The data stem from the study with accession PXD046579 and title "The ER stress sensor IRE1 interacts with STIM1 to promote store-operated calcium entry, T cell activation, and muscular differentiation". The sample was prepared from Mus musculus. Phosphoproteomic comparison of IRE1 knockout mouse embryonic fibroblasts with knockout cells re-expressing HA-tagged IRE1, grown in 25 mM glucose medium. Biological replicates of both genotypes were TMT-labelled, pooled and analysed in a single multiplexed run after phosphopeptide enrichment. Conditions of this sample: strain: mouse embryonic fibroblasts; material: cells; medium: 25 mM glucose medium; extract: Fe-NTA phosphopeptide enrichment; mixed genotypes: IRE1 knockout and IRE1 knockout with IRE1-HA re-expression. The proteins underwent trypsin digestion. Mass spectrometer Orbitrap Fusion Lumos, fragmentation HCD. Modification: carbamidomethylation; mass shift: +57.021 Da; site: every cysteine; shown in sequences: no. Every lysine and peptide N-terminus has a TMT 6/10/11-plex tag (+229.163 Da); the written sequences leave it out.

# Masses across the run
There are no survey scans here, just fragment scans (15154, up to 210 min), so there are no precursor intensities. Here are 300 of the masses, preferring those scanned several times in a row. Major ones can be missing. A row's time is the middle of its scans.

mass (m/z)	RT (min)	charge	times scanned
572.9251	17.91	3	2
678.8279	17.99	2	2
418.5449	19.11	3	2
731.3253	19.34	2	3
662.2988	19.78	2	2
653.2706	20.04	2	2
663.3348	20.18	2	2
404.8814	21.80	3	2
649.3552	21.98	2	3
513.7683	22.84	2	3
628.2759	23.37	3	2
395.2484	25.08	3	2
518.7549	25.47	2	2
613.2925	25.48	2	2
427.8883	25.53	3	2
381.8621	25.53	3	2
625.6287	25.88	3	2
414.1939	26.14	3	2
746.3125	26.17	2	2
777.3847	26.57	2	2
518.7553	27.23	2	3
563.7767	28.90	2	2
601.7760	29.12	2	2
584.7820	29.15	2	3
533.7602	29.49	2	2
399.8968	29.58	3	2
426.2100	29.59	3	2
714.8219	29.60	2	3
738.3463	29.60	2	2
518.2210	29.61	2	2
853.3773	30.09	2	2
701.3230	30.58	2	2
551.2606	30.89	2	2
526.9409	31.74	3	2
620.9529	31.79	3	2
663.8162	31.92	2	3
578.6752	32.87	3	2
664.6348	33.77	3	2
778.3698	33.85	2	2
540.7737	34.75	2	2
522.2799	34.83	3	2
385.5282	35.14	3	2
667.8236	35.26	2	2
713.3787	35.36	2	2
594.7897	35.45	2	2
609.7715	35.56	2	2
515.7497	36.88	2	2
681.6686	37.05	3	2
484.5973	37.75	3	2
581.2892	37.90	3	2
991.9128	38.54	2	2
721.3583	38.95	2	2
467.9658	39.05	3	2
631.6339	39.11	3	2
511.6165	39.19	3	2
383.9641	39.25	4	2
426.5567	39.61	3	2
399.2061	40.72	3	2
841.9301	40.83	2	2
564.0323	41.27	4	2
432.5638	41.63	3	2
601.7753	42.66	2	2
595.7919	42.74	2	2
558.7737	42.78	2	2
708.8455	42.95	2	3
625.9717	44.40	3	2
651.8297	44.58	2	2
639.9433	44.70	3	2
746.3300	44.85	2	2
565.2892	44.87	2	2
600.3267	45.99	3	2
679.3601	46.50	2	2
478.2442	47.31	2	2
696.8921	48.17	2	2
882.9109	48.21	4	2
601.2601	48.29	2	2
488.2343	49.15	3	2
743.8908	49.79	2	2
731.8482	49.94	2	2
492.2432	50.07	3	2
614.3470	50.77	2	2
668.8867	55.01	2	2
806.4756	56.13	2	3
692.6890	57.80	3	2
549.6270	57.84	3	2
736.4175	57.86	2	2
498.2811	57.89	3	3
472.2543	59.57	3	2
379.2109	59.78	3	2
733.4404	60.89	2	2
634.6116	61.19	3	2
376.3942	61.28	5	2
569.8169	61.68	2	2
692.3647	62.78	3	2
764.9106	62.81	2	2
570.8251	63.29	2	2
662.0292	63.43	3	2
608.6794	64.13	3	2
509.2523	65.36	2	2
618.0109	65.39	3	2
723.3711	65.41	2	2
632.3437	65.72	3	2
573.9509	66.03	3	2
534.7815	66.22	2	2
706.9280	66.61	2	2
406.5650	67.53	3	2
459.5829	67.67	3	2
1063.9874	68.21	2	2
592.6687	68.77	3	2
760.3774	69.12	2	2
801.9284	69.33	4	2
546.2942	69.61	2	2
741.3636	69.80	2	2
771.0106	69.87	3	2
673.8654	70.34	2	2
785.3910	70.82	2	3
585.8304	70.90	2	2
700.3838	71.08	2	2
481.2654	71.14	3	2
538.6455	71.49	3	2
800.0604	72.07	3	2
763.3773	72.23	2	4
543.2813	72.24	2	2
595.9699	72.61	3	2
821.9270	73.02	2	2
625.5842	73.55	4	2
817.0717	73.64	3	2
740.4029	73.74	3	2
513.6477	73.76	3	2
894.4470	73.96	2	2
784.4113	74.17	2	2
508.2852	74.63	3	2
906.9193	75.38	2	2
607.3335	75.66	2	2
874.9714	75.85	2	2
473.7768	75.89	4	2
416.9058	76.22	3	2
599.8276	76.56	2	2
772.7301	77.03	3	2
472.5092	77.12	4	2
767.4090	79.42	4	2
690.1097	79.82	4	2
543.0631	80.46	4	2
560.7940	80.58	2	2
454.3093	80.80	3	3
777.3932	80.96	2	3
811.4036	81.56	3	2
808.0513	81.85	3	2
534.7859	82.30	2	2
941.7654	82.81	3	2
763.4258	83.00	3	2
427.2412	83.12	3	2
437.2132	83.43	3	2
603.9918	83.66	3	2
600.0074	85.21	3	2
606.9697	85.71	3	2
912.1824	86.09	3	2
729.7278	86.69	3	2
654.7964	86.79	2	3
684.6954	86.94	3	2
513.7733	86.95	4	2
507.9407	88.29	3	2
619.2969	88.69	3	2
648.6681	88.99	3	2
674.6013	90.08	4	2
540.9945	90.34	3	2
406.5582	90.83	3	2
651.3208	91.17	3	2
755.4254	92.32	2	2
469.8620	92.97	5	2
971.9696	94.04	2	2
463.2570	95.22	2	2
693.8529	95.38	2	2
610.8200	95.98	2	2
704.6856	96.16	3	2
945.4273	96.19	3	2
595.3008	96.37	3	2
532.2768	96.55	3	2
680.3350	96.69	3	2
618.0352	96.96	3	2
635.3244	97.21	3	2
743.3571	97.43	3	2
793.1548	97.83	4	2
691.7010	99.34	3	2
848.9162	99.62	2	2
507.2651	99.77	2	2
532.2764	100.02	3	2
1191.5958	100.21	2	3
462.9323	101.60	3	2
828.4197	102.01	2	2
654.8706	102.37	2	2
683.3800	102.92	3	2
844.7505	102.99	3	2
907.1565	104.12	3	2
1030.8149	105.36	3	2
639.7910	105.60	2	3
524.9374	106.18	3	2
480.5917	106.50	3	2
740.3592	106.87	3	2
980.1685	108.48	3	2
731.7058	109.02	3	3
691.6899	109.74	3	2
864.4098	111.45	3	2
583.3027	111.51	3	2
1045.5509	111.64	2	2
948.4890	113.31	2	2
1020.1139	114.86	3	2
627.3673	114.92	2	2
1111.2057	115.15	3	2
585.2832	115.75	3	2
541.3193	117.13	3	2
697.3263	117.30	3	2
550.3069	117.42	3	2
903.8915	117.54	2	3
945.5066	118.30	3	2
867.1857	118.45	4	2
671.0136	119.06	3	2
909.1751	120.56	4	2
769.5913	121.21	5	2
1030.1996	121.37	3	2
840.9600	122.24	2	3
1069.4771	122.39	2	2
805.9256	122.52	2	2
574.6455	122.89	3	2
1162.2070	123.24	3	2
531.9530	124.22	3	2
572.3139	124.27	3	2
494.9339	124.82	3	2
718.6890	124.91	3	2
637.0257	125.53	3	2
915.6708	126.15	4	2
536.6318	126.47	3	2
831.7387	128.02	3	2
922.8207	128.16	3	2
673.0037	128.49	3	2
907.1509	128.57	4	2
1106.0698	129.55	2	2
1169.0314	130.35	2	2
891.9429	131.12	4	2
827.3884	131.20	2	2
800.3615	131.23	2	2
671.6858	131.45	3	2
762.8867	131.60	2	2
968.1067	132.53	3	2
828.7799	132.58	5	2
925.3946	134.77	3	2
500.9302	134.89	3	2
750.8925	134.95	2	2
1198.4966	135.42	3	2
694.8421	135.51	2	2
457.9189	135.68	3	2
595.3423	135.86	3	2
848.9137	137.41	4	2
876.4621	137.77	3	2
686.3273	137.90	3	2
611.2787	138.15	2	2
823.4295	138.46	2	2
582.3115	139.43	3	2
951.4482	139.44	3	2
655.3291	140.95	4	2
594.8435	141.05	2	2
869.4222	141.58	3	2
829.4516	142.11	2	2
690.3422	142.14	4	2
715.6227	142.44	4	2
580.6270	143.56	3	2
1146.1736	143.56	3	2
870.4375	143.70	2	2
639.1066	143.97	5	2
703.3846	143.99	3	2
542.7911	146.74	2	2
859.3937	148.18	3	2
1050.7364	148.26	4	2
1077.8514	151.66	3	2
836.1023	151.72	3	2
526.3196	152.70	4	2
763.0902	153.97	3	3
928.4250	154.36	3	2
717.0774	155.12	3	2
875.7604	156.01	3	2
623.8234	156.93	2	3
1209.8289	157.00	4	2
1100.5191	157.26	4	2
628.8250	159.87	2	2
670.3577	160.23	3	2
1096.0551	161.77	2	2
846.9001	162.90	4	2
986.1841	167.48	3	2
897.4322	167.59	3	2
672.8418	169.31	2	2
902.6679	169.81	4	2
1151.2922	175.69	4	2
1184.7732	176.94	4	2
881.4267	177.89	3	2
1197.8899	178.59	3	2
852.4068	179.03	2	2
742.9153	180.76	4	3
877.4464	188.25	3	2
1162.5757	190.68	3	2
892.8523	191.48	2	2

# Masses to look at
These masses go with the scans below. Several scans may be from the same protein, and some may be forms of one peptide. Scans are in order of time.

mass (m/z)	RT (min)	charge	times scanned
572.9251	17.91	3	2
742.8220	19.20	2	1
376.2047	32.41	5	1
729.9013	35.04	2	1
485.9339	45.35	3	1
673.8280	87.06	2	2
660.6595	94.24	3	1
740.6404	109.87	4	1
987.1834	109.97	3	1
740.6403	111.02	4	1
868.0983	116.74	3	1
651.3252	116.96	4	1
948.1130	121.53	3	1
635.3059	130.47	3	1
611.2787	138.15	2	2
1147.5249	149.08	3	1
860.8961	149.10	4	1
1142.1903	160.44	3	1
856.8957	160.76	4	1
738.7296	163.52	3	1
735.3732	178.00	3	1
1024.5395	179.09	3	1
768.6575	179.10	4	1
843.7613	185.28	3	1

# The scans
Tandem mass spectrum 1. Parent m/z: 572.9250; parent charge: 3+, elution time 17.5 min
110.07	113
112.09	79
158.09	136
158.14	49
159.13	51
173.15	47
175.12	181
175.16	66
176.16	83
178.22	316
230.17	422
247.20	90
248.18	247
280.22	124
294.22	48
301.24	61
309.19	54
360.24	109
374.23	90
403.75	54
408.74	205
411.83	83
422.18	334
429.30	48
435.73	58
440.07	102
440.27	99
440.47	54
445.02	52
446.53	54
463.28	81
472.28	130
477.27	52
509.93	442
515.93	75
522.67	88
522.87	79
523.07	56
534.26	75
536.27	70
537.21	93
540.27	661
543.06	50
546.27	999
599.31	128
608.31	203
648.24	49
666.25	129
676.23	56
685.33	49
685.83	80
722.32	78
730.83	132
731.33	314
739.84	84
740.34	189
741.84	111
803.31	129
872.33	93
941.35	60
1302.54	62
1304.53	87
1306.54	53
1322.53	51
Call: KCS[Phospho]HEDCSR
How sure: 0.99
Fragment assignments: H immonium at 110.07; R-NH3 immonium at 112.09; y1-NH3 at 158.09; y1 at 175.12; cleaved tag at 230.17; b1 2+ at 294.22; b2 2+ at 374.23; b3-H3PO4 2+ at 408.74; y3 at 422.18; b4-H3PO4 2+ at 477.27; y4 at 537.21; prec-H3PO4 3+ at 540.27; b6-H3PO4 2+ at 599.31; y5-H2O at 648.24; y5 at 666.25; y6 at 803.31; y7-H3PO4 at 872.33

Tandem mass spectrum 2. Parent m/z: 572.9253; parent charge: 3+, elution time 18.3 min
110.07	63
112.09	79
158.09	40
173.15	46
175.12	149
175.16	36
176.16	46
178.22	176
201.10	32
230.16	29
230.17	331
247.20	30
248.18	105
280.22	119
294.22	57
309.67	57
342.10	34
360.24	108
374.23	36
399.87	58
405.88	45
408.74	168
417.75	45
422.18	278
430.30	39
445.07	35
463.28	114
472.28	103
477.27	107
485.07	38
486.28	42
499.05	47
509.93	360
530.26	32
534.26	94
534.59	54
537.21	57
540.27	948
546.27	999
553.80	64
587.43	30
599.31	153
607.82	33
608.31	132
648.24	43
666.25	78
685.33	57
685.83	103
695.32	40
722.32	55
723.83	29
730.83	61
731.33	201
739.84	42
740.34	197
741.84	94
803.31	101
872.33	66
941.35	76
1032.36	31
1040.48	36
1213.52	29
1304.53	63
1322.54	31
The same precursor as scan 1. Recurring here: that scan's b1 2+, b2 2+, y1, y3, y4, y5 and y6.
Call: KCS[Phospho]HEDCSR
How sure: 0.99
Fragment assignments: H immonium at 110.07; R-NH3 immonium at 112.09; y1-NH3 at 158.09; y1 at 175.12; cleaved tag at 230.17; b1 2+ at 294.22; b2 2+ at 374.23; b3-H3PO4 2+ at 408.74; y3 at 422.18; b4-H3PO4 2+ at 477.27; y4 at 537.21; prec-H3PO4 3+ at 540.27; b1 at 587.43; b6-H3PO4 2+ at 599.31; y5-H2O at 648.24; y5 at 666.25; y6 at 803.31; y7-H3PO4 at 872.33; y8-H3PO4 at 1032.36

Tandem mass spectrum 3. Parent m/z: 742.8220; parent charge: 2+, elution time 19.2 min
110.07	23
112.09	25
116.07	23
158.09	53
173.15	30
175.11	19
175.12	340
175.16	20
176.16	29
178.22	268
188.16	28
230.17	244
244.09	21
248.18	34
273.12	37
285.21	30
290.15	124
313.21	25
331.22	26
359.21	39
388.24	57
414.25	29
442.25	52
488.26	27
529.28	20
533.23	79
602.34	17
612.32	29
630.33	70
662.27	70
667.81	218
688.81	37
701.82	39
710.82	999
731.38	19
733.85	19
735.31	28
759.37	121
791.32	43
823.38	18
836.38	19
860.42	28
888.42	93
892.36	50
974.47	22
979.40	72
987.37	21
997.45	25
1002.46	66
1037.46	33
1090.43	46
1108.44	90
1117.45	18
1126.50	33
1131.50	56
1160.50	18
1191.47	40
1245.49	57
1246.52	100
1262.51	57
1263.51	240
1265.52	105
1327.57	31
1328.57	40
Call: M[Oxidation]ESTEENEDR
How sure: 0.99
Fragment assignments: R-NH3 immonium at 112.09; y1-NH3 at 158.09; y1 at 175.12; cleaved tag at 230.17; y2-NH3 at 273.12; y2 at 290.15; b2-CH4SO at 442.25; b3-CH4SO at 529.28; y4 at 533.23; b4-CH4SO at 630.33; y5 at 662.27; prec-CH4SO 2+ at 710.82; b5-CH4SO at 759.37; y6 at 791.32; b6-CH4SO at 888.42; y7 at 892.36; y8 at 979.40; b7-CH4SO at 1002.46; y9-H2O at 1090.43; y9 at 1108.44; b8-CH4SO at 1131.50; b9-CH4SO at 1246.52
Likely co-fragmented peptide: EESSSSSNVSSR, charge 2, m/z 742.85; its peaks: b2 at 488.26; b6 at 836.38; y10 at 997.45; b8 at 1037.46; y11 at 1126.50

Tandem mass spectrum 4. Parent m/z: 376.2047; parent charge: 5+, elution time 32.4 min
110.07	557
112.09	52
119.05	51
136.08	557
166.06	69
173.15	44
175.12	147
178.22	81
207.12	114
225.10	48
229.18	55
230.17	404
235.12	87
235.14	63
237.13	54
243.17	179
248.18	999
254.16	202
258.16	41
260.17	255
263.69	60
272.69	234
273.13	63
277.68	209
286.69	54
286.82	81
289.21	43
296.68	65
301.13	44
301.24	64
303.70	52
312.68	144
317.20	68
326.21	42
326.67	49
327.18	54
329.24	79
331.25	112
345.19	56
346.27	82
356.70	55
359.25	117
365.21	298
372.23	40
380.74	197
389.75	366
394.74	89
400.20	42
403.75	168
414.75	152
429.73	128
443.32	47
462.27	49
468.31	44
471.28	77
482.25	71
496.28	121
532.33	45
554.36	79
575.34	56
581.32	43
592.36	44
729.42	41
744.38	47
Call: no confident match

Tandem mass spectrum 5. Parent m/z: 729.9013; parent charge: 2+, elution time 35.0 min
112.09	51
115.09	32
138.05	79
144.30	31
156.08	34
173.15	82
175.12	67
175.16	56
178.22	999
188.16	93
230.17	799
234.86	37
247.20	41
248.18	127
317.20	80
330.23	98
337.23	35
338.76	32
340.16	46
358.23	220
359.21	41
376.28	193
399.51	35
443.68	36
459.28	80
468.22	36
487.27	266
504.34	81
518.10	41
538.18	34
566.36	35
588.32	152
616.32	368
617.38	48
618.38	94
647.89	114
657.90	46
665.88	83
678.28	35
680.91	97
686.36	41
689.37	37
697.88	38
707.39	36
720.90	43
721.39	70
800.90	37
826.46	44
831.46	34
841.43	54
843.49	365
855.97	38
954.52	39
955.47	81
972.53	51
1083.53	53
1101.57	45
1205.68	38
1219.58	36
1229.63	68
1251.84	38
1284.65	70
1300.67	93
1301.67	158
Call: QEEPQNQK
How sure: 0.99
Fragment assignments: cleaved tag at 230.17; a1 at 330.23; internal-PQN at 340.16; b1 at 358.23; y1 at 376.28; a2 at 459.28; internal-PQNQ at 468.22; b2 at 487.27; y2 at 504.34; a3 at 588.32; b3 at 616.32; y3 at 618.38; prec-H2O 2+ at 720.90; prec-NH3 2+ at 721.39; y5-NH3 at 826.46; b5 at 841.43; y5 at 843.49; y6-H2O at 954.52; b6 at 955.47; y6 at 972.53; b7 at 1083.53; y7 at 1101.57

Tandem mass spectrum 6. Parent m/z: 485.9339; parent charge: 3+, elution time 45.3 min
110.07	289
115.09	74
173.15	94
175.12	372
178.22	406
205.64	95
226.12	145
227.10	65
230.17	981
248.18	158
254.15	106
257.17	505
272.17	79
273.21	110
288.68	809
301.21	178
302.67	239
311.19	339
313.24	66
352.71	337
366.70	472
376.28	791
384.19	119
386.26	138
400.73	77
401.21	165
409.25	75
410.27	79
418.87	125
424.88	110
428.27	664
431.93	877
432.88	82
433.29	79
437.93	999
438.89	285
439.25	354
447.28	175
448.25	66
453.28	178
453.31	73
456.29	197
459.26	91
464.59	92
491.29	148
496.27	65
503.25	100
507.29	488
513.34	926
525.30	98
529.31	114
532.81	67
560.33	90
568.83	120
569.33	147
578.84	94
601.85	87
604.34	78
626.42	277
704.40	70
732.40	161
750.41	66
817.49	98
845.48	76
Call: AHS[Phospho]PQIHK
How sure: 0.99
Fragment assignments: H immonium at 110.07; cleaved tag at 230.17; b3-H3PO4 2+ at 254.15; y2 2+ at 257.17; a1 at 273.21; b1 at 301.21; b4-H3PO4 2+ at 302.67; b5-H3PO4 2+ at 366.70; y1 at 376.28; a2 at 410.27; prec-H3PO4 3+ at 453.28; b3-H3PO4 at 507.29; y2 at 513.34; y7-H3PO4 2+ at 529.31; b4-H3PO4 at 604.34; y3 at 626.42; b5-H3PO4 at 732.40; b6-H3PO4 at 845.48

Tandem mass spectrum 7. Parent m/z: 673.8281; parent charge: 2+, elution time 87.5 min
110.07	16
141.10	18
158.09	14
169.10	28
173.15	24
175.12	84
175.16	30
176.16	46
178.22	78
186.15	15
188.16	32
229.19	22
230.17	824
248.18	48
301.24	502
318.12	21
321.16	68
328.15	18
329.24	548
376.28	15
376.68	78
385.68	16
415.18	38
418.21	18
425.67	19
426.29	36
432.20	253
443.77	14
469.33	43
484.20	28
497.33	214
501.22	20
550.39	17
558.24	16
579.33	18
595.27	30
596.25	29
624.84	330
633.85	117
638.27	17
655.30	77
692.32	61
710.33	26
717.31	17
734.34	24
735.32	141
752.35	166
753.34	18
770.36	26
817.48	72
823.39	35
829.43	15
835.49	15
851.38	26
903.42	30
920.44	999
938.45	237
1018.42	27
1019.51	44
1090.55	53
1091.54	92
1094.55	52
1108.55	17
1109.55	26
Call: VPAPPGS[Phospho]PCR
How sure: 0.99
Fragment assignments: internal-PA-CO at 141.10; y1-NH3 at 158.09; internal-PA at 169.10; y1 at 175.12; cleaved tag at 230.17; a1 at 301.24; y2-NH3 at 318.12; y6-H3PO4 2+ at 328.15; b1 at 329.24; y7-H3PO4 2+ at 376.68; y3-NH3 at 415.18; y7 2+ at 425.67; b2 at 426.29; y3 at 432.20; a3 at 469.33; b3 at 497.33; y4-H3PO4 at 501.22; y5-H3PO4 at 558.24; prec-H3PO4 2+ at 624.84; y6-H3PO4 at 655.30; y7-H3PO4 at 752.35; b7-H3PO4 at 817.48; y8-H3PO4 at 823.39; y9-H3PO4 at 920.44; y9 at 1018.42

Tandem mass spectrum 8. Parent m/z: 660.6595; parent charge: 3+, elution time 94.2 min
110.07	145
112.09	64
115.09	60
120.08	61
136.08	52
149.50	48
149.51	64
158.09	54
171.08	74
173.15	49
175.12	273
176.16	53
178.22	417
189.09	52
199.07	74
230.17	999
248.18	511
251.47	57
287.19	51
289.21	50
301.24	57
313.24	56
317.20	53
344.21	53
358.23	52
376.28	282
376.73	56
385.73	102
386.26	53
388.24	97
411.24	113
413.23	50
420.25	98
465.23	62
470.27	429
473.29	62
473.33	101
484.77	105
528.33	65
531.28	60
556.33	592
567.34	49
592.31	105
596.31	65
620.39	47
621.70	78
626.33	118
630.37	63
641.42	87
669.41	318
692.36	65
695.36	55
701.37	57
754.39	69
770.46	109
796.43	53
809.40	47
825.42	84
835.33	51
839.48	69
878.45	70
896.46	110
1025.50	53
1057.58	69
Call: GTPALTSEAAQSS[Phospho]PPTR
How sure: 0.85
Alternative assignments: GTPALTSEAAQS[Phospho]SPPTR [0.10]
The peaks do not settle the modification site.
Fragment assignments for the first candidate: R-NH3 immonium at 112.09; y1-NH3 at 158.09; y1 at 175.12; cleaved tag at 230.17; b1 at 287.19; b2 at 388.24; y4 at 470.27; a4 at 528.33; b4 at 556.33; y6-H3PO4 at 626.33; a5 at 641.42; b5 at 669.41; b6 at 770.46; y8-H3PO4 at 825.42; y7-NH3 at 835.33; b7-H2O at 839.48; y9-H3PO4 at 896.46; y10-H3PO4 at 1025.50; b9 at 1057.58

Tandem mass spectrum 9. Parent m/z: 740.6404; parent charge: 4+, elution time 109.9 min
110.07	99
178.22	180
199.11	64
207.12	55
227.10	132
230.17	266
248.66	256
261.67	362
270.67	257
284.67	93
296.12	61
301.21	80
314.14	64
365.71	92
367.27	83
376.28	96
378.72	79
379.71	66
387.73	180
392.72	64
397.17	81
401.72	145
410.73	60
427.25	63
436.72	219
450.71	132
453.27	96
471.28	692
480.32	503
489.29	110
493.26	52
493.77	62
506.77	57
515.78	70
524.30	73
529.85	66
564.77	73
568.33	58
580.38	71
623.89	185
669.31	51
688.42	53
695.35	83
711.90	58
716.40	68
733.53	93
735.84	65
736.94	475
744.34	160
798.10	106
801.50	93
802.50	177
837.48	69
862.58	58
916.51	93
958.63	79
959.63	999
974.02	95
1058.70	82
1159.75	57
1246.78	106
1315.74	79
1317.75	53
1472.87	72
Call: ATS[Phospho]PPHLDGTSNPESTVPEKK
How sure: 0.85
Alternative assignments: AT[Phospho]SPPHLDGTSNPESTVPEKK [0.15]
The peaks do not settle the modification site.
Fragment assignments for the first candidate: H immonium at 110.07; internal-PE-CO at 199.11; internal-PE at 227.10; cleaved tag at 230.17; internal-PES-H2O at 296.12; b1 at 301.21; internal-PES at 314.14; y2 2+ at 367.27; y1 at 376.28; b6-H3PO4 2+ at 401.72; b6 2+ at 450.71; b3-H3PO4 at 471.28; y4 2+ at 480.32; b8-H3PO4 2+ at 515.78; y5 2+ at 529.85; b8 2+ at 564.77; b4-H3PO4 at 568.33; y6 2+ at 580.38; y7 2+ at 623.89; y8 2+ at 688.42; b12-H3PO4 2+ at 695.35; y2 at 733.53; y9 2+ at 736.94; b12 2+ at 744.34; y11 2+ at 837.48; y3 at 862.58; y13 2+ at 916.51; y4 at 959.63; y14 2+ at 974.02; y5 at 1058.70; y6 at 1159.75; y7 at 1246.78; y9 at 1472.87

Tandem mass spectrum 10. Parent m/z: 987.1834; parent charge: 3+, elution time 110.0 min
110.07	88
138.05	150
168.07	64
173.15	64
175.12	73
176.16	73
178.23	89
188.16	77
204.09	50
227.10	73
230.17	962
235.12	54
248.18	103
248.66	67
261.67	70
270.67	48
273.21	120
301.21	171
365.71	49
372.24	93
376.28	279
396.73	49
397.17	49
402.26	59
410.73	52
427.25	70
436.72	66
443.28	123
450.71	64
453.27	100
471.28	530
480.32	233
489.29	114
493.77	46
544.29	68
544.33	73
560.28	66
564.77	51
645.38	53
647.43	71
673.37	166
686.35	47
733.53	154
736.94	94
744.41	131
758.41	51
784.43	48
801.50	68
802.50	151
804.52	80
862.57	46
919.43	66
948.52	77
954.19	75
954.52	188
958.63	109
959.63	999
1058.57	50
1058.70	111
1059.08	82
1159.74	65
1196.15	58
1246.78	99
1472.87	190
Same neutral mass as scan 9, at another charge and at about the same time. Shared peaks include that scan's y3, y4, y4 2+, y5, y6, y7, y9 and y9 2+.
Call: ATS[Phospho]PPHLDGTSNPESTVPEKK
How sure: 0.98
Fragment assignments: H immonium at 110.07; internal-PE at 227.10; cleaved tag at 230.17; internal-PH at 235.12; a1 at 273.21; b1 at 301.21; y1 at 376.28; b2 at 402.26; b6 2+ at 450.71; b3-H3PO4 at 471.28; y4 2+ at 480.32; b9-H3PO4 2+ at 544.29; internal-PPHLD at 560.28; b8 2+ at 564.77; y2 at 733.53; y9 2+ at 736.94; y3 at 862.57; prec-H3PO4 3+ at 954.52; y4 at 959.63; y5 at 1058.70; y6 at 1159.74; y18 2+ at 1196.15; y7 at 1246.78; y9 at 1472.87

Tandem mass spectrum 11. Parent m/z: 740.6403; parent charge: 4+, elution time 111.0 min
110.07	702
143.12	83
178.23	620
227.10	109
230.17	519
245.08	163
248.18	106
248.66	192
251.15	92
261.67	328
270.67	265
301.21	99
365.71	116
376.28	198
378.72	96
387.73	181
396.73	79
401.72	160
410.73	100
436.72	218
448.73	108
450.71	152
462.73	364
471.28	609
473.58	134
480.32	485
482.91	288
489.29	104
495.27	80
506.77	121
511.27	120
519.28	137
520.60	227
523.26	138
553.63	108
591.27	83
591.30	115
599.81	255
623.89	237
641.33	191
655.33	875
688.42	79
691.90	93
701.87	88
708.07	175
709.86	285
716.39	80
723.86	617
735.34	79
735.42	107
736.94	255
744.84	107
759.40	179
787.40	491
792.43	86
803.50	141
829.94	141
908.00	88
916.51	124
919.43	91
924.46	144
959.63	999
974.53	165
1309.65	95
Same precursor as scan 9. Recurring here: that scan's b6 2+, y1, y4, y4 2+, y7 2+, y8 2+, y9 2+ and y13 2+.
Call: ATS[Phospho]PPHLDGTSNPESTVPEKK
How sure: 0.80
Alternative assignments: AT[Phospho]SPPHLDGTSNPESTVPEKK [0.10]
The peaks do not settle the modification site.
Fragment assignments for the first candidate: H immonium at 110.07; cleaved tag at 230.17; b1 at 301.21; y1 at 376.28; b6-H3PO4 2+ at 401.72; b6 2+ at 450.71; b3-H3PO4 at 471.28; y4 2+ at 480.32; y7 2+ at 623.89; y8 2+ at 688.42; b12-H2O 2+ at 735.34; y9 2+ at 736.94; y13-NH3 2+ at 908.00; y13 2+ at 916.51; y4 at 959.63

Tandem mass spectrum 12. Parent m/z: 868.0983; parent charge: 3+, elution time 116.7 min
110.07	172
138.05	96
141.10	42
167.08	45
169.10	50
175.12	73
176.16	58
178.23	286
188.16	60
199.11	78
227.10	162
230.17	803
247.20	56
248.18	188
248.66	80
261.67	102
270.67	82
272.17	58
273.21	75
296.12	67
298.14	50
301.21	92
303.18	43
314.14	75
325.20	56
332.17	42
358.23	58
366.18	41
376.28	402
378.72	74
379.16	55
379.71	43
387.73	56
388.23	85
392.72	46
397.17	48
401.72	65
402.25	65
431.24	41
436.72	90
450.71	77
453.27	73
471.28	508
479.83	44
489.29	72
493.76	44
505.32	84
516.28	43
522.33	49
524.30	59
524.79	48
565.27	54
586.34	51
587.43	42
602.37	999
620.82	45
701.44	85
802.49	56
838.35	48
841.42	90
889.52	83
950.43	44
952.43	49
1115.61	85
Call: ATSPPHLDGTS[Phospho]NPESTVPEK
How sure: 0.40
Alternative assignments: ATS[Phospho]PPHLDGTSNPESTVPEK [0.35]; ATSPPHLDGT[Phospho]SNPESTVPEK [0.25]
The peaks do not settle the modification site.
Fragment assignments for the first candidate: H immonium at 110.07; internal-PE-CO at 199.11; internal-PE at 227.10; cleaved tag at 230.17; a1 at 273.21; internal-PES-H2O at 296.12; b1 at 301.21; internal-PES at 314.14; internal-PPH at 332.17; internal-HLD at 366.18; y1 at 376.28; b6-H2O 2+ at 401.72; b2 at 402.25; b3-H2O at 471.28; b3 at 489.29; y2 at 505.32; b8 2+ at 524.79; b4 at 586.34; y3 at 602.37; y4 at 701.44; y5 at 802.49; y6 at 889.52; y8 at 1115.61

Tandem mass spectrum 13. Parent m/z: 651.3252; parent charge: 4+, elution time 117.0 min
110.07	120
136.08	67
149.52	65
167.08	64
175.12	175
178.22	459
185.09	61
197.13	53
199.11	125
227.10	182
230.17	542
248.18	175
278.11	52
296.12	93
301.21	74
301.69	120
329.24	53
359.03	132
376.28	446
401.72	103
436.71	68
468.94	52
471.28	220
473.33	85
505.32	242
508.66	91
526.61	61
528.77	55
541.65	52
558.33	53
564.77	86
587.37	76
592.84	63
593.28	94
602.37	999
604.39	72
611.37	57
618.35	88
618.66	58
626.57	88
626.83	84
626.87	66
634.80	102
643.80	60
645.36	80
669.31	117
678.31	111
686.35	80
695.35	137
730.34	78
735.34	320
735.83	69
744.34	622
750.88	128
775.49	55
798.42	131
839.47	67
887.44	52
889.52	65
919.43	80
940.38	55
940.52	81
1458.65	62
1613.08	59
Compared with scan 10, this peptide measures about 357.26 Da lighter. Recurring here: scan 10's b1, b8 2+ and y1. Moved by the same mass, divided by the ion's charge: that scan's y3 to 505.32 (y2 here), y4 to 602.37 (y3 here), y4 2+ to 301.69 (y3 2+ here), y7 to 889.52 (y6 here).
Call: ATS[Phospho]PPHLDGTSNPESTVPEK
How sure: 0.90
Alternative assignments: AT[Phospho]SPPHLDGTSNPESTVPEK [0.10]
The peaks do not settle the modification site.
Fragment assignments for the first candidate: H immonium at 110.07; internal-VP at 197.13; internal-PE-CO at 199.11; internal-PE at 227.10; cleaved tag at 230.17; b1 at 301.21; y3 2+ at 301.69; y1 at 376.28; b6-H3PO4 2+ at 401.72; b3-H3PO4 at 471.28; y2 at 505.32; b8 2+ at 564.77; b9 2+ at 593.28; y3 at 602.37; prec-H3PO4 4+ at 626.83; b10-H2O 2+ at 634.80; b10 2+ at 643.80; b11-H2O 2+ at 678.31; b12-H3PO4 2+ at 695.35; b12-H2O 2+ at 735.34; b12-NH3 2+ at 735.83; b12 2+ at 744.34; y6 at 889.52

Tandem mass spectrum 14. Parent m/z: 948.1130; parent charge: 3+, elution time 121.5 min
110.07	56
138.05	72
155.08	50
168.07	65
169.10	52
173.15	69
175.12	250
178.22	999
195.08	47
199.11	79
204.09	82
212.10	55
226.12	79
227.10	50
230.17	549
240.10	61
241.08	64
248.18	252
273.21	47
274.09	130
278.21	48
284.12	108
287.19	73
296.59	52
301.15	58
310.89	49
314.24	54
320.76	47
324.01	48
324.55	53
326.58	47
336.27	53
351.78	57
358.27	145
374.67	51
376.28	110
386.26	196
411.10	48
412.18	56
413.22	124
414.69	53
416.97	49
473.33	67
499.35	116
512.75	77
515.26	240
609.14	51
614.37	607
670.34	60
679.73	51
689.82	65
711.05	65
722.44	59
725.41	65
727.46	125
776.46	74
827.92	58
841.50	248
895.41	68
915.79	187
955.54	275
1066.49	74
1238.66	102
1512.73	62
Call: GVLDLNNPGEQPEEES[Phospho]PGRPQDR
How sure: 0.99
Fragment assignments: y1 at 175.12; cleaved tag at 230.17; internal-PGE at 284.12; b1 at 287.19; a2 at 358.27; b2 at 386.26; internal-PGEQ at 412.18; y7 2+ at 413.22; b3 at 499.35; y4 at 515.26; b4 at 614.37; y12-H3PO4 2+ at 689.82; b5 at 727.46; b6 at 841.50; y16-H3PO4 2+ at 895.41; b7 at 955.54; b10 at 1238.66

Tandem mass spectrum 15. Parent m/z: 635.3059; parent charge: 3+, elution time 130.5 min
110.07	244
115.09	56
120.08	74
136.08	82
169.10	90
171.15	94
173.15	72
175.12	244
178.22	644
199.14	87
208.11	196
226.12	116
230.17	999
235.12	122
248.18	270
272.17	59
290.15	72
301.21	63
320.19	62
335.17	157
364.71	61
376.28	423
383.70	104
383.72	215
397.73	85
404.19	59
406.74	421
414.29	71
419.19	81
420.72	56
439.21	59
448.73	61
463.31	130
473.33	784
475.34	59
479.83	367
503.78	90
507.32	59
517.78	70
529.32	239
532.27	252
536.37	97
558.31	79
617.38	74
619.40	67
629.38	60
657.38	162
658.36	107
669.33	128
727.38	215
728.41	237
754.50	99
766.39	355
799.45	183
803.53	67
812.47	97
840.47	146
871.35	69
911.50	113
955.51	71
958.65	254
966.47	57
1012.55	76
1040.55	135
Call: ALDES[Phospho]LAEPHLEDR
How sure: 0.99
Fragment assignments: H immonium at 110.07; y1 at 175.12; cleaved tag at 230.17; y2 at 290.15; b1 at 301.21; y5 2+ at 335.17; y6 2+ at 383.70; b2 at 414.29; y3 at 419.19; y7-H2O 2+ at 439.21; b3 at 529.32; y4 at 532.27; b4 at 658.36; y5 at 669.33; b5-H3PO4 at 727.38; y6 at 766.39; b6-H3PO4 at 840.47; b7-H3PO4 at 911.50; y8 at 966.47; b8-H3PO4 at 1040.55

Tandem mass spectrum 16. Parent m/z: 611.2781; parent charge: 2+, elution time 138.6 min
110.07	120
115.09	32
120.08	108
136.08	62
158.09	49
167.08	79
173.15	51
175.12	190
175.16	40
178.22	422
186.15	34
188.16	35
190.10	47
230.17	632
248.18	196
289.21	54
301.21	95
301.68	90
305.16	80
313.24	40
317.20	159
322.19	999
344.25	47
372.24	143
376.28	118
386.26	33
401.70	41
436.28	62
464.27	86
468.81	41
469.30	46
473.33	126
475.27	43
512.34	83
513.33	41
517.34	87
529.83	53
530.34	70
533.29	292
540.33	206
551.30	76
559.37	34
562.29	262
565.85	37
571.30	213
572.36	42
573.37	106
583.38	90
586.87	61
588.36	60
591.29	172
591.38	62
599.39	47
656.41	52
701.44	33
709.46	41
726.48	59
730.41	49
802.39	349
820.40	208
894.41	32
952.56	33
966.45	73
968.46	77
Call: SFS[Phospho]PGDFR
How sure: 0.99
Fragment assignments: F immonium at 120.08; y1-NH3 at 158.09; y1 at 175.12; cleaved tag at 230.17; a1 at 289.21; y2-NH3 at 305.16; b1 at 317.20; y2 at 322.19; a2 at 436.28; b2 at 464.27; b3-H3PO4 at 533.29; prec-H3PO4 2+ at 562.29; y5 at 591.29; b6-H3PO4 at 802.39

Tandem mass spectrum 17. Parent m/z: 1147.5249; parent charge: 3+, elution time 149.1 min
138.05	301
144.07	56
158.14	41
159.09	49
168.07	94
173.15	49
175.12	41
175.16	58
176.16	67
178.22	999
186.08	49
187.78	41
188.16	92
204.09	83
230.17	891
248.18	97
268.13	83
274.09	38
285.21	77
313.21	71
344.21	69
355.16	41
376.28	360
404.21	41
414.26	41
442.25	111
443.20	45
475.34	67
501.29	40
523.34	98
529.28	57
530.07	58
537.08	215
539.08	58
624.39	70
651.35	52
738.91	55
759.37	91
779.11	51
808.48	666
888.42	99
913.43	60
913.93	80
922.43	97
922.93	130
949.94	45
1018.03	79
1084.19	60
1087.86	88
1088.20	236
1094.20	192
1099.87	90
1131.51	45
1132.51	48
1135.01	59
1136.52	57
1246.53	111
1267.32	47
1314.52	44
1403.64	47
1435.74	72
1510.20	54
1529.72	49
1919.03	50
Call: M[Oxidation]ES[Phospho]TEENEDRLATSSPEQSWPSTFK
How sure: 0.50
Alternative assignments: M[Oxidation]EST[Phospho]EENEDRLATSSPEQSWPSTFK [0.25]; M[Oxidation]ESTEENEDRLATSS[Phospho]PEQSWPSTFK [0.10]
The peaks do not settle the modification site.
Fragment assignments for the first candidate: W immonium at 159.09; cleaved tag at 230.17; y1 at 376.28; b2-CH4SO at 442.25; y2 at 523.34; y3 at 624.39; y5 at 808.48; b18-H3PO4 2+ at 1131.51; y10 at 1435.74

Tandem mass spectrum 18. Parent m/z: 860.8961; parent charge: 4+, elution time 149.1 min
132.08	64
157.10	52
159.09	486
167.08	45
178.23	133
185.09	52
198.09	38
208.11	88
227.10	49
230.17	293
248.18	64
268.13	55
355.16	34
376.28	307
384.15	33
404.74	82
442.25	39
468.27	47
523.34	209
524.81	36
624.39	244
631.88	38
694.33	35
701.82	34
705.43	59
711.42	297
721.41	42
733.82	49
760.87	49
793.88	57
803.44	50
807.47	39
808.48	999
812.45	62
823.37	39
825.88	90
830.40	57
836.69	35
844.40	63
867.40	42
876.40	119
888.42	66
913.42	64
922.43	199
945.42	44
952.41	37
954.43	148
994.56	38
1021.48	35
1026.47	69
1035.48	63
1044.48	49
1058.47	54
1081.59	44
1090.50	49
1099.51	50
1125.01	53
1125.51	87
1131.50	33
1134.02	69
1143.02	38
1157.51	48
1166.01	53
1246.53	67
Call: M[Oxidation]ESTEENEDRLATSS[Phospho]PEQSWPSTFK
How sure: 0.80
Alternative assignments: M[Oxidation]ESTEENEDRLATS[Phospho]SPEQSWPSTFK [0.15]; M[Oxidation]ESTEENEDRLAT[Phospho]SSPEQSWPSTFK [0.05]
The peaks do not settle the modification site.
Fragment assignments for the first candidate: internal-PS-CO at 157.10; W immonium at 159.09; internal-PS-H2O at 167.08; internal-PS at 185.09; internal-PE at 227.10; cleaved tag at 230.17; internal-PEQ at 355.16; y1 at 376.28; y5 2+ at 404.74; b2-CH4SO at 442.25; y2 at 523.34; y3 at 624.39; b4 at 694.33; y4 at 711.42; b10 2+ at 733.82; y5 at 808.48; b5 at 823.37; b12 2+ at 825.88; b13-H2O 2+ at 867.40; b13 2+ at 876.40; b6-CH4SO at 888.42; y14-H2O 2+ at 922.43; b6 at 952.41; b15-H3PO4 2+ at 954.43; y6 at 994.56; y7 at 1081.59; b18-H3PO4 2+ at 1131.50; b9-CH4SO at 1246.53

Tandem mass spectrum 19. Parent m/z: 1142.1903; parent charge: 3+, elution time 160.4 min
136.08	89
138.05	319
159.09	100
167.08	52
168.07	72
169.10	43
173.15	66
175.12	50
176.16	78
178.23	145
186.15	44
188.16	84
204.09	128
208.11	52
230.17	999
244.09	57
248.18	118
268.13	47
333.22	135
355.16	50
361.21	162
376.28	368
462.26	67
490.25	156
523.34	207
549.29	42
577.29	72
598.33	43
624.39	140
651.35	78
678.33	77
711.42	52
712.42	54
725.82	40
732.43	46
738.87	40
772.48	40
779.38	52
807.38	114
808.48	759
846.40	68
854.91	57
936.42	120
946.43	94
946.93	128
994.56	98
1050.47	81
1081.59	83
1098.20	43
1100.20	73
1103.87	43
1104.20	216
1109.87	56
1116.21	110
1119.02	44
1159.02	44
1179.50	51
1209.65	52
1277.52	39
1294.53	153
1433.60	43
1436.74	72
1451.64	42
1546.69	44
Call: MESTEENEDRLATSS[Phospho]PEQSWPSTFK
How sure: 0.70
Alternative assignments: MESTEENEDRLATS[Phospho]SPEQSWPSTFK [0.20]; MESTEENEDRLAT[Phospho]SSPEQSWPSTFK [0.10]
The peaks do not settle the modification site.
Fragment assignments for the first candidate: W immonium at 159.09; cleaved tag at 230.17; internal-EN at 244.09; a1 at 333.22; internal-PEQ at 355.16; b1 at 361.21; y1 at 376.28; a2 at 462.26; b2 at 490.25; y2 at 523.34; a3 at 549.29; b3 at 577.29; y3 at 624.39; b4 at 678.33; y4 at 711.42; b10 2+ at 725.82; a5 at 779.38; b5 at 807.38; y5 at 808.48; b6 at 936.42; b15-H3PO4 2+ at 946.43; b15-H3PO4 2+ 13C at 946.93; y6 at 994.56; b7 at 1050.47; y7 at 1081.59; b8 at 1179.50; y8 at 1209.65; b9 at 1294.53; b10-NH3 at 1433.60; b11-NH3 at 1546.69

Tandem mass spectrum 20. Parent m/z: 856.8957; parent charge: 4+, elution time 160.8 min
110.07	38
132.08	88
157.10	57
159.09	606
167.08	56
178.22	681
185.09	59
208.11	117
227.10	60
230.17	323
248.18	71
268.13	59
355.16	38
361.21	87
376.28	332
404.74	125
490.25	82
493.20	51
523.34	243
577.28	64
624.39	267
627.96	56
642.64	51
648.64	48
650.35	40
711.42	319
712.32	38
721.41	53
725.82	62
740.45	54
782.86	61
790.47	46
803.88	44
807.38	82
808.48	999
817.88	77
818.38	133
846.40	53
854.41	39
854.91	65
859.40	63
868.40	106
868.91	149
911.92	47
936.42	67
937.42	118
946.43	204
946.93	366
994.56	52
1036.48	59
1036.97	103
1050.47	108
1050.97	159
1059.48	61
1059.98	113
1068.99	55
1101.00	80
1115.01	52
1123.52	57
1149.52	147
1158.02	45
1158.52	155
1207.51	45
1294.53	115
Call: MESTEENEDRLATSS[Phospho]PEQSWPSTFK
How sure: 0.90
Fragment assignments: internal-PS-CO at 157.10; W immonium at 159.09; internal-PS-H2O at 167.08; internal-PS at 185.09; internal-PE at 227.10; cleaved tag at 230.17; internal-PEQ at 355.16; b1 at 361.21; y1 at 376.28; y5 2+ at 404.74; b2 at 490.25; y2 at 523.34; b3 at 577.28; y3 at 624.39; y4 at 711.42; b10 2+ at 725.82; y5-H2O at 790.47; b5 at 807.38; y5 at 808.48; b12 2+ at 817.88; b12 2+ 13C at 818.38; b13-H2O 2+ at 859.40; b13 2+ at 868.40; b13 2+ 13C at 868.91; b14 2+ at 911.92; b6 at 936.42; b15-H3PO4 2+ at 946.43; b15-H3PO4 2+ 13C at 946.93; y6 at 994.56; b7 at 1050.47; b17-H3PO4 2+ at 1059.48; b17-H3PO4 2+ 13C at 1059.98; b19-NH3 2+ at 1207.51; b9 at 1294.53

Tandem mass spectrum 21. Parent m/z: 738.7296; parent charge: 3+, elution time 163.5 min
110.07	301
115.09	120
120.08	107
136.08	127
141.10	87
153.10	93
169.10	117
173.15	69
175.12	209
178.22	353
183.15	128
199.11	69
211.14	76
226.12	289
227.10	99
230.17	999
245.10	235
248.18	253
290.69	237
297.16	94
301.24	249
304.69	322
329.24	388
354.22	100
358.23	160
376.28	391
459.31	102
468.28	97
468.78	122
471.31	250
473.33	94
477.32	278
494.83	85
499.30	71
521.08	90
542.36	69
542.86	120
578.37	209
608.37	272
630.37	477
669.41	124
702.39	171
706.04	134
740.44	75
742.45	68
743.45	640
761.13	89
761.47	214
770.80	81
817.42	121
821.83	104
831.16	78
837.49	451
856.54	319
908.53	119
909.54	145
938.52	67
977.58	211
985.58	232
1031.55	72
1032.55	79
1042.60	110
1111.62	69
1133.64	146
Call: ATLDLIEGSM[Oxidation]TVCTTK
How sure: 0.99
Fragment assignments: cleaved tag at 230.17; y1 at 376.28; y2-H2O at 459.31; y2 at 477.32; y3 at 578.37; b4 at 630.37; b5 at 743.45; b6 at 856.54; y6 at 938.52; b7 at 985.58; b8 at 1042.60; b9-H2O at 1111.62
Likely co-fragmented peptide: QIHVIDMDTIDVSNLNR, charge 3, m/z 738.06; its peaks: y1 at 175.12; b2 at 471.31; b3 at 608.37; y6 at 702.39; y7 at 817.42; y9 at 1031.55

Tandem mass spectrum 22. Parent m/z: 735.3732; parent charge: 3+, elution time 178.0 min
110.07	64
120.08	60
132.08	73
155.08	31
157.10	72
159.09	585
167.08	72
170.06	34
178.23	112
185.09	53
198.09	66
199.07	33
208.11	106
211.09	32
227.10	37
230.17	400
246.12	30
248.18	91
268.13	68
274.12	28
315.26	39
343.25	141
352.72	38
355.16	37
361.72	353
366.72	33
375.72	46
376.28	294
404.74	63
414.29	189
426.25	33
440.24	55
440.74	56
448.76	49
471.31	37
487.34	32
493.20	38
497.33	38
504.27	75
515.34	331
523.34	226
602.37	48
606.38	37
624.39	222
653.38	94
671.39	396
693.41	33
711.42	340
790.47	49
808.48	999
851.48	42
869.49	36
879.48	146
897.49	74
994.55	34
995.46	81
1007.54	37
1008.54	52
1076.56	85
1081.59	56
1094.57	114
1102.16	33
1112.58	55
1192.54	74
Relative to scan 20, the neutral mass is about 1220.46 Da lighter. Recurring here: scan 20's y1, y2, y3, y4, y5, y5 2+ and y6.
Call: LATSS[Phospho]PEQSWPSTFK
How sure: 0.98
Fragment assignments: F immonium at 120.08; internal-PS-CO at 157.10; W immonium at 159.09; internal-PS-H2O at 167.08; internal-PS at 185.09; internal-PE at 227.10; cleaved tag at 230.17; internal-SW-CO at 246.12; internal-SW at 274.12; a1 at 315.26; b1 at 343.25; internal-PEQ at 355.16; y1 at 376.28; y5 2+ at 404.74; b2 at 414.29; a3 at 487.34; b3-H2O at 497.33; b3 at 515.34; y2 at 523.34; b4 at 602.37; y3-H2O at 606.38; y3 at 624.39; b5-H3PO4 at 671.39; y4-H2O at 693.41; y4 at 711.42; y5-H2O at 790.47; y5 at 808.48; b7-H3PO4 at 897.49; y6 at 994.55; b7 at 995.46; y7 at 1081.59; b9-H3PO4 at 1112.58; b9-H2O at 1192.54

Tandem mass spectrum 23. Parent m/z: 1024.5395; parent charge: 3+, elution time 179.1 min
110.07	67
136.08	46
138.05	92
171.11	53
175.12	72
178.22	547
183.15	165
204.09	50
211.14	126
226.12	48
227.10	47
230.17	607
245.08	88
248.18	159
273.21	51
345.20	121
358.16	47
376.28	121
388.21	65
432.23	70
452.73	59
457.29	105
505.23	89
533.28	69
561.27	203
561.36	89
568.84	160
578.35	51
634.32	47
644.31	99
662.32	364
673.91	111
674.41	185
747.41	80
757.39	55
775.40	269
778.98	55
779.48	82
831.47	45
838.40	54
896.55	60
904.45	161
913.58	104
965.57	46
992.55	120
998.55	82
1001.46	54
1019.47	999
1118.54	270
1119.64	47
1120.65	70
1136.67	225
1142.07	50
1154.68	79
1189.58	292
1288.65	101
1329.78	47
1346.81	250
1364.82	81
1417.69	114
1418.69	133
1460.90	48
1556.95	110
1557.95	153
Call: DSETIEDVAVEPLPLPGS[Phospho]PVRGQK
How sure: 0.99
Fragment assignments: internal-VA at 171.11; internal-PL-CO at 183.15; internal-PL at 211.14; internal-EP at 227.10; cleaved tag at 230.17; internal-ED at 245.08; b1 at 345.20; internal-IED at 358.16; y1 at 376.28; b2 at 432.23; y6 2+ at 457.29; a3 at 533.28; b3 at 561.27; y3 at 561.36; y9-H3PO4 2+ at 568.84; a4 at 634.32; b4-H2O at 644.31; b4 at 662.32; y11-H3PO4 2+ at 673.91; a5 at 747.41; b5-H2O at 757.39; b5 at 775.40; y13-H3PO4 2+ at 778.98; y13-H3PO4 2+ 13C at 779.48; y6-NH3 at 896.55; b6 at 904.45; y6 at 913.58; b7-H2O at 1001.46; b7 at 1019.47; b8 at 1118.54; y9-H3PO4 at 1136.67; b9 at 1189.58; b10 at 1288.65; y11-H3PO4 at 1346.81; b11 at 1417.69; b11 13C at 1418.69; y13-H3PO4 at 1556.95; y13-H3PO4 13C at 1557.95

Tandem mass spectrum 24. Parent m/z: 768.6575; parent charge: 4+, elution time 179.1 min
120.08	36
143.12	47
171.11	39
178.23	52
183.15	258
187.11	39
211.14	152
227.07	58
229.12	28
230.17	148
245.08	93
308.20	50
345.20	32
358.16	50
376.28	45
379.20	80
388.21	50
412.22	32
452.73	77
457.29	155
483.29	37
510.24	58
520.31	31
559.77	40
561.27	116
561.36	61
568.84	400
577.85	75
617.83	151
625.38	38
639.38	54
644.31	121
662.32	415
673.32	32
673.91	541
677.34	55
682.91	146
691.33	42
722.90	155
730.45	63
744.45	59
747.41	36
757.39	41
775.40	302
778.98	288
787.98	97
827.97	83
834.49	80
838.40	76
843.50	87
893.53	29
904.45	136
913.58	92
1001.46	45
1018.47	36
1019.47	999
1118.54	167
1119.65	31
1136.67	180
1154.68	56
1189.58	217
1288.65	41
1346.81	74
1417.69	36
Same neutral mass as scan 23, at another charge and at about the same time. Recurring here: scan 23's b8, b9, b10, b11, y1, y3, y6 and y6 2+.
Call: DSETIEDVAVEPLPLPGS[Phospho]PVRGQK
How sure: 0.99
Fragment assignments: internal-VA-CO at 143.12; internal-VA at 171.11; internal-PL-CO at 183.15; internal-PL at 211.14; internal-ED-H2O at 227.07; internal-VE at 229.12; cleaved tag at 230.17; internal-ED at 245.08; internal-PLP at 308.20; b1 at 345.20; internal-IED at 358.16; y1 at 376.28; y9 3+ at 412.22; y6 2+ at 457.29; y8-H3PO4 2+ at 520.31; b3 at 561.27; y3 at 561.36; y9-H3PO4 2+ at 568.84; y9 2+ at 617.83; y10-H3PO4 2+ at 625.38; b4-H2O at 644.31; b4 at 662.32; y11-H3PO4 2+ at 673.91; y11 2+ at 722.90; y12-H3PO4 2+ at 730.45; a5 at 747.41; b5-H2O at 757.39; b5 at 775.40; y13-H3PO4 2+ at 778.98; y13 2+ at 827.97; y14-H3PO4 2+ at 843.50; b6 at 904.45; y6 at 913.58; b7-H2O at 1001.46; b7 at 1019.47; b8 at 1118.54; y9-H3PO4 at 1136.67; b9 at 1189.58; b10 at 1288.65; y11-H3PO4 at 1346.81; b11 at 1417.69

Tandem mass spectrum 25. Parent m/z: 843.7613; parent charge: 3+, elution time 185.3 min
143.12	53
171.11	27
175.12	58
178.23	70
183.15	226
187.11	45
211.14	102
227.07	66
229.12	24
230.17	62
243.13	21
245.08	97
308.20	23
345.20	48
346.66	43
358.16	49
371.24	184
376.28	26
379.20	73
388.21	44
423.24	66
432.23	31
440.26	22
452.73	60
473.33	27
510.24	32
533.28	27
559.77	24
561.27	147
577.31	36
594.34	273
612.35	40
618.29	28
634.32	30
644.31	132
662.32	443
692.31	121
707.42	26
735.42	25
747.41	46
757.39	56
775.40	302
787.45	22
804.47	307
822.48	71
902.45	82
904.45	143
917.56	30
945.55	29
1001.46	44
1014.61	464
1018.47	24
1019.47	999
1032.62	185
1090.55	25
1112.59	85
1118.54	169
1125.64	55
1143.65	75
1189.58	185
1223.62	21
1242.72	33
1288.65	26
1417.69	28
Against scan 23, the neutral mass is about 542.33 Da lighter. Recurring here: scan 23's b4, b5, b6, b7, b8, b9, b10 and b11. Moved by the same mass: scan 23's y6 to 371.24 (y3 here).
Call: DSETIEDVAVEPLPLPGS[Phospho]PVR
How sure: 0.99
Fragment assignments: internal-VA-CO at 143.12; internal-VA at 171.11; y1 at 175.12; internal-PL-CO at 183.15; internal-PL at 211.14; internal-ED-H2O at 227.07; internal-VE at 229.12; cleaved tag at 230.17; internal-IE at 243.13; internal-ED at 245.08; internal-PLP at 308.20; b1 at 345.20; y6 2+ at 346.66; internal-IED at 358.16; y3 at 371.24; b2 at 432.23; y4-H3PO4 at 440.26; a3 at 533.28; b3 at 561.27; y6-H3PO4 at 594.34; a4 at 634.32; b4-H2O at 644.31; b4 at 662.32; y6 at 692.31; y7-H3PO4 at 707.42; a5 at 747.41; b5-H2O at 757.39; b5 at 775.40; y8-H3PO4 at 804.47; y8 at 902.45; b6 at 904.45; y9-H3PO4 at 917.56; b7-H2O at 1001.46; y10-H3PO4 at 1014.61; b7 at 1019.47; a8 at 1090.55; y10 at 1112.59; b8 at 1118.54; y11-H3PO4 at 1143.65; b9 at 1189.58; y11-H2O at 1223.62; y12-H3PO4 at 1242.72; b10 at 1288.65; b11 at 1417.69

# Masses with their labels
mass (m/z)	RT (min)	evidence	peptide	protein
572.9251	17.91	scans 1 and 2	KCS[Phospho]HEDCSR	Pml
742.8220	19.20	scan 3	M[Oxidation]ESTEENEDR	Pml
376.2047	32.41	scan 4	no label	-
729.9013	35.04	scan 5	QEEPQNQK	Pml
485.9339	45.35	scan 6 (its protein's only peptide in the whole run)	AHS[Phospho]PQIHK	Mrpl30 (rests on one peptide)
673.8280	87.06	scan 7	VPAPPGS[Phospho]PCR	Pml
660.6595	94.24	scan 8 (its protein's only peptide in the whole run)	GTPALTSEAAQSS[Phospho]PPTR (site uncertain)	Radil (rests on one peptide)
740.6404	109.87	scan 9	ATS[Phospho]PPHLDGTSNPESTVPEKK (site uncertain)	Pml
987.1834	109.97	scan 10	ATS[Phospho]PPHLDGTSNPESTVPEKK	Pml
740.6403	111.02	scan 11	ATS[Phospho]PPHLDGTSNPESTVPEKK (site uncertain)	Pml
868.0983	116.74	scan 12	ATSPPHLDGTS[Phospho]NPESTVPEK (site uncertain)	Pml
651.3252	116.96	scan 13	ATS[Phospho]PPHLDGTSNPESTVPEK (site uncertain)	Pml
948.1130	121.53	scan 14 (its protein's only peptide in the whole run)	GVLDLNNPGEQPEEES[Phospho]PGRPQDR	Kmt2b (rests on one peptide)
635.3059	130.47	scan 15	ALDES[Phospho]LAEPHLEDR	Pml
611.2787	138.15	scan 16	SFS[Phospho]PGDFR	Aftph
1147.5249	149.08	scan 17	M[Oxidation]ES[Phospho]TEENEDRLATSSPEQSWPSTFK (site uncertain)	Pml
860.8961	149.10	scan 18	M[Oxidation]ESTEENEDRLATSS[Phospho]PEQSWPSTFK (site uncertain)	Pml
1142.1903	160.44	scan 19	MESTEENEDRLATSS[Phospho]PEQSWPSTFK (site uncertain)	Pml
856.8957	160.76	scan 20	MESTEENEDRLATSS[Phospho]PEQSWPSTFK	Pml
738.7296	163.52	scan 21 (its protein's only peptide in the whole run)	ATLDLIEGSM[Oxidation]TVCTTK	Krr1 (rests on one peptide)
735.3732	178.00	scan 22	LATSS[Phospho]PEQSWPSTFK	Pml
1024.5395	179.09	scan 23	DSETIEDVAVEPLPLPGS[Phospho]PVRGQK	Fsaf1
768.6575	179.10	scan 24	DSETIEDVAVEPLPLPGS[Phospho]PVRGQK	Fsaf1
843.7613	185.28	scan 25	DSETIEDVAVEPLPLPGS[Phospho]PVR	Fsaf1

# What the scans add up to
- Scans 1, 2, 3, 5, 7, 9, 10, 11, 12, 13, 15, 17, 18, 19, 20 and 22: 9 peptides of Protein PML (Pml, Q60953). These scans cover residues 11-20, 365-372, 488-496, 501-546 and 605-618 of its 885 residues.
- Scans 23, 24 and 25: 2 peptides of 40S small subunit processome assembly factor 1 (Fsaf1, Q8CIL4). These scans cover residues 50-73 of its 281 residues.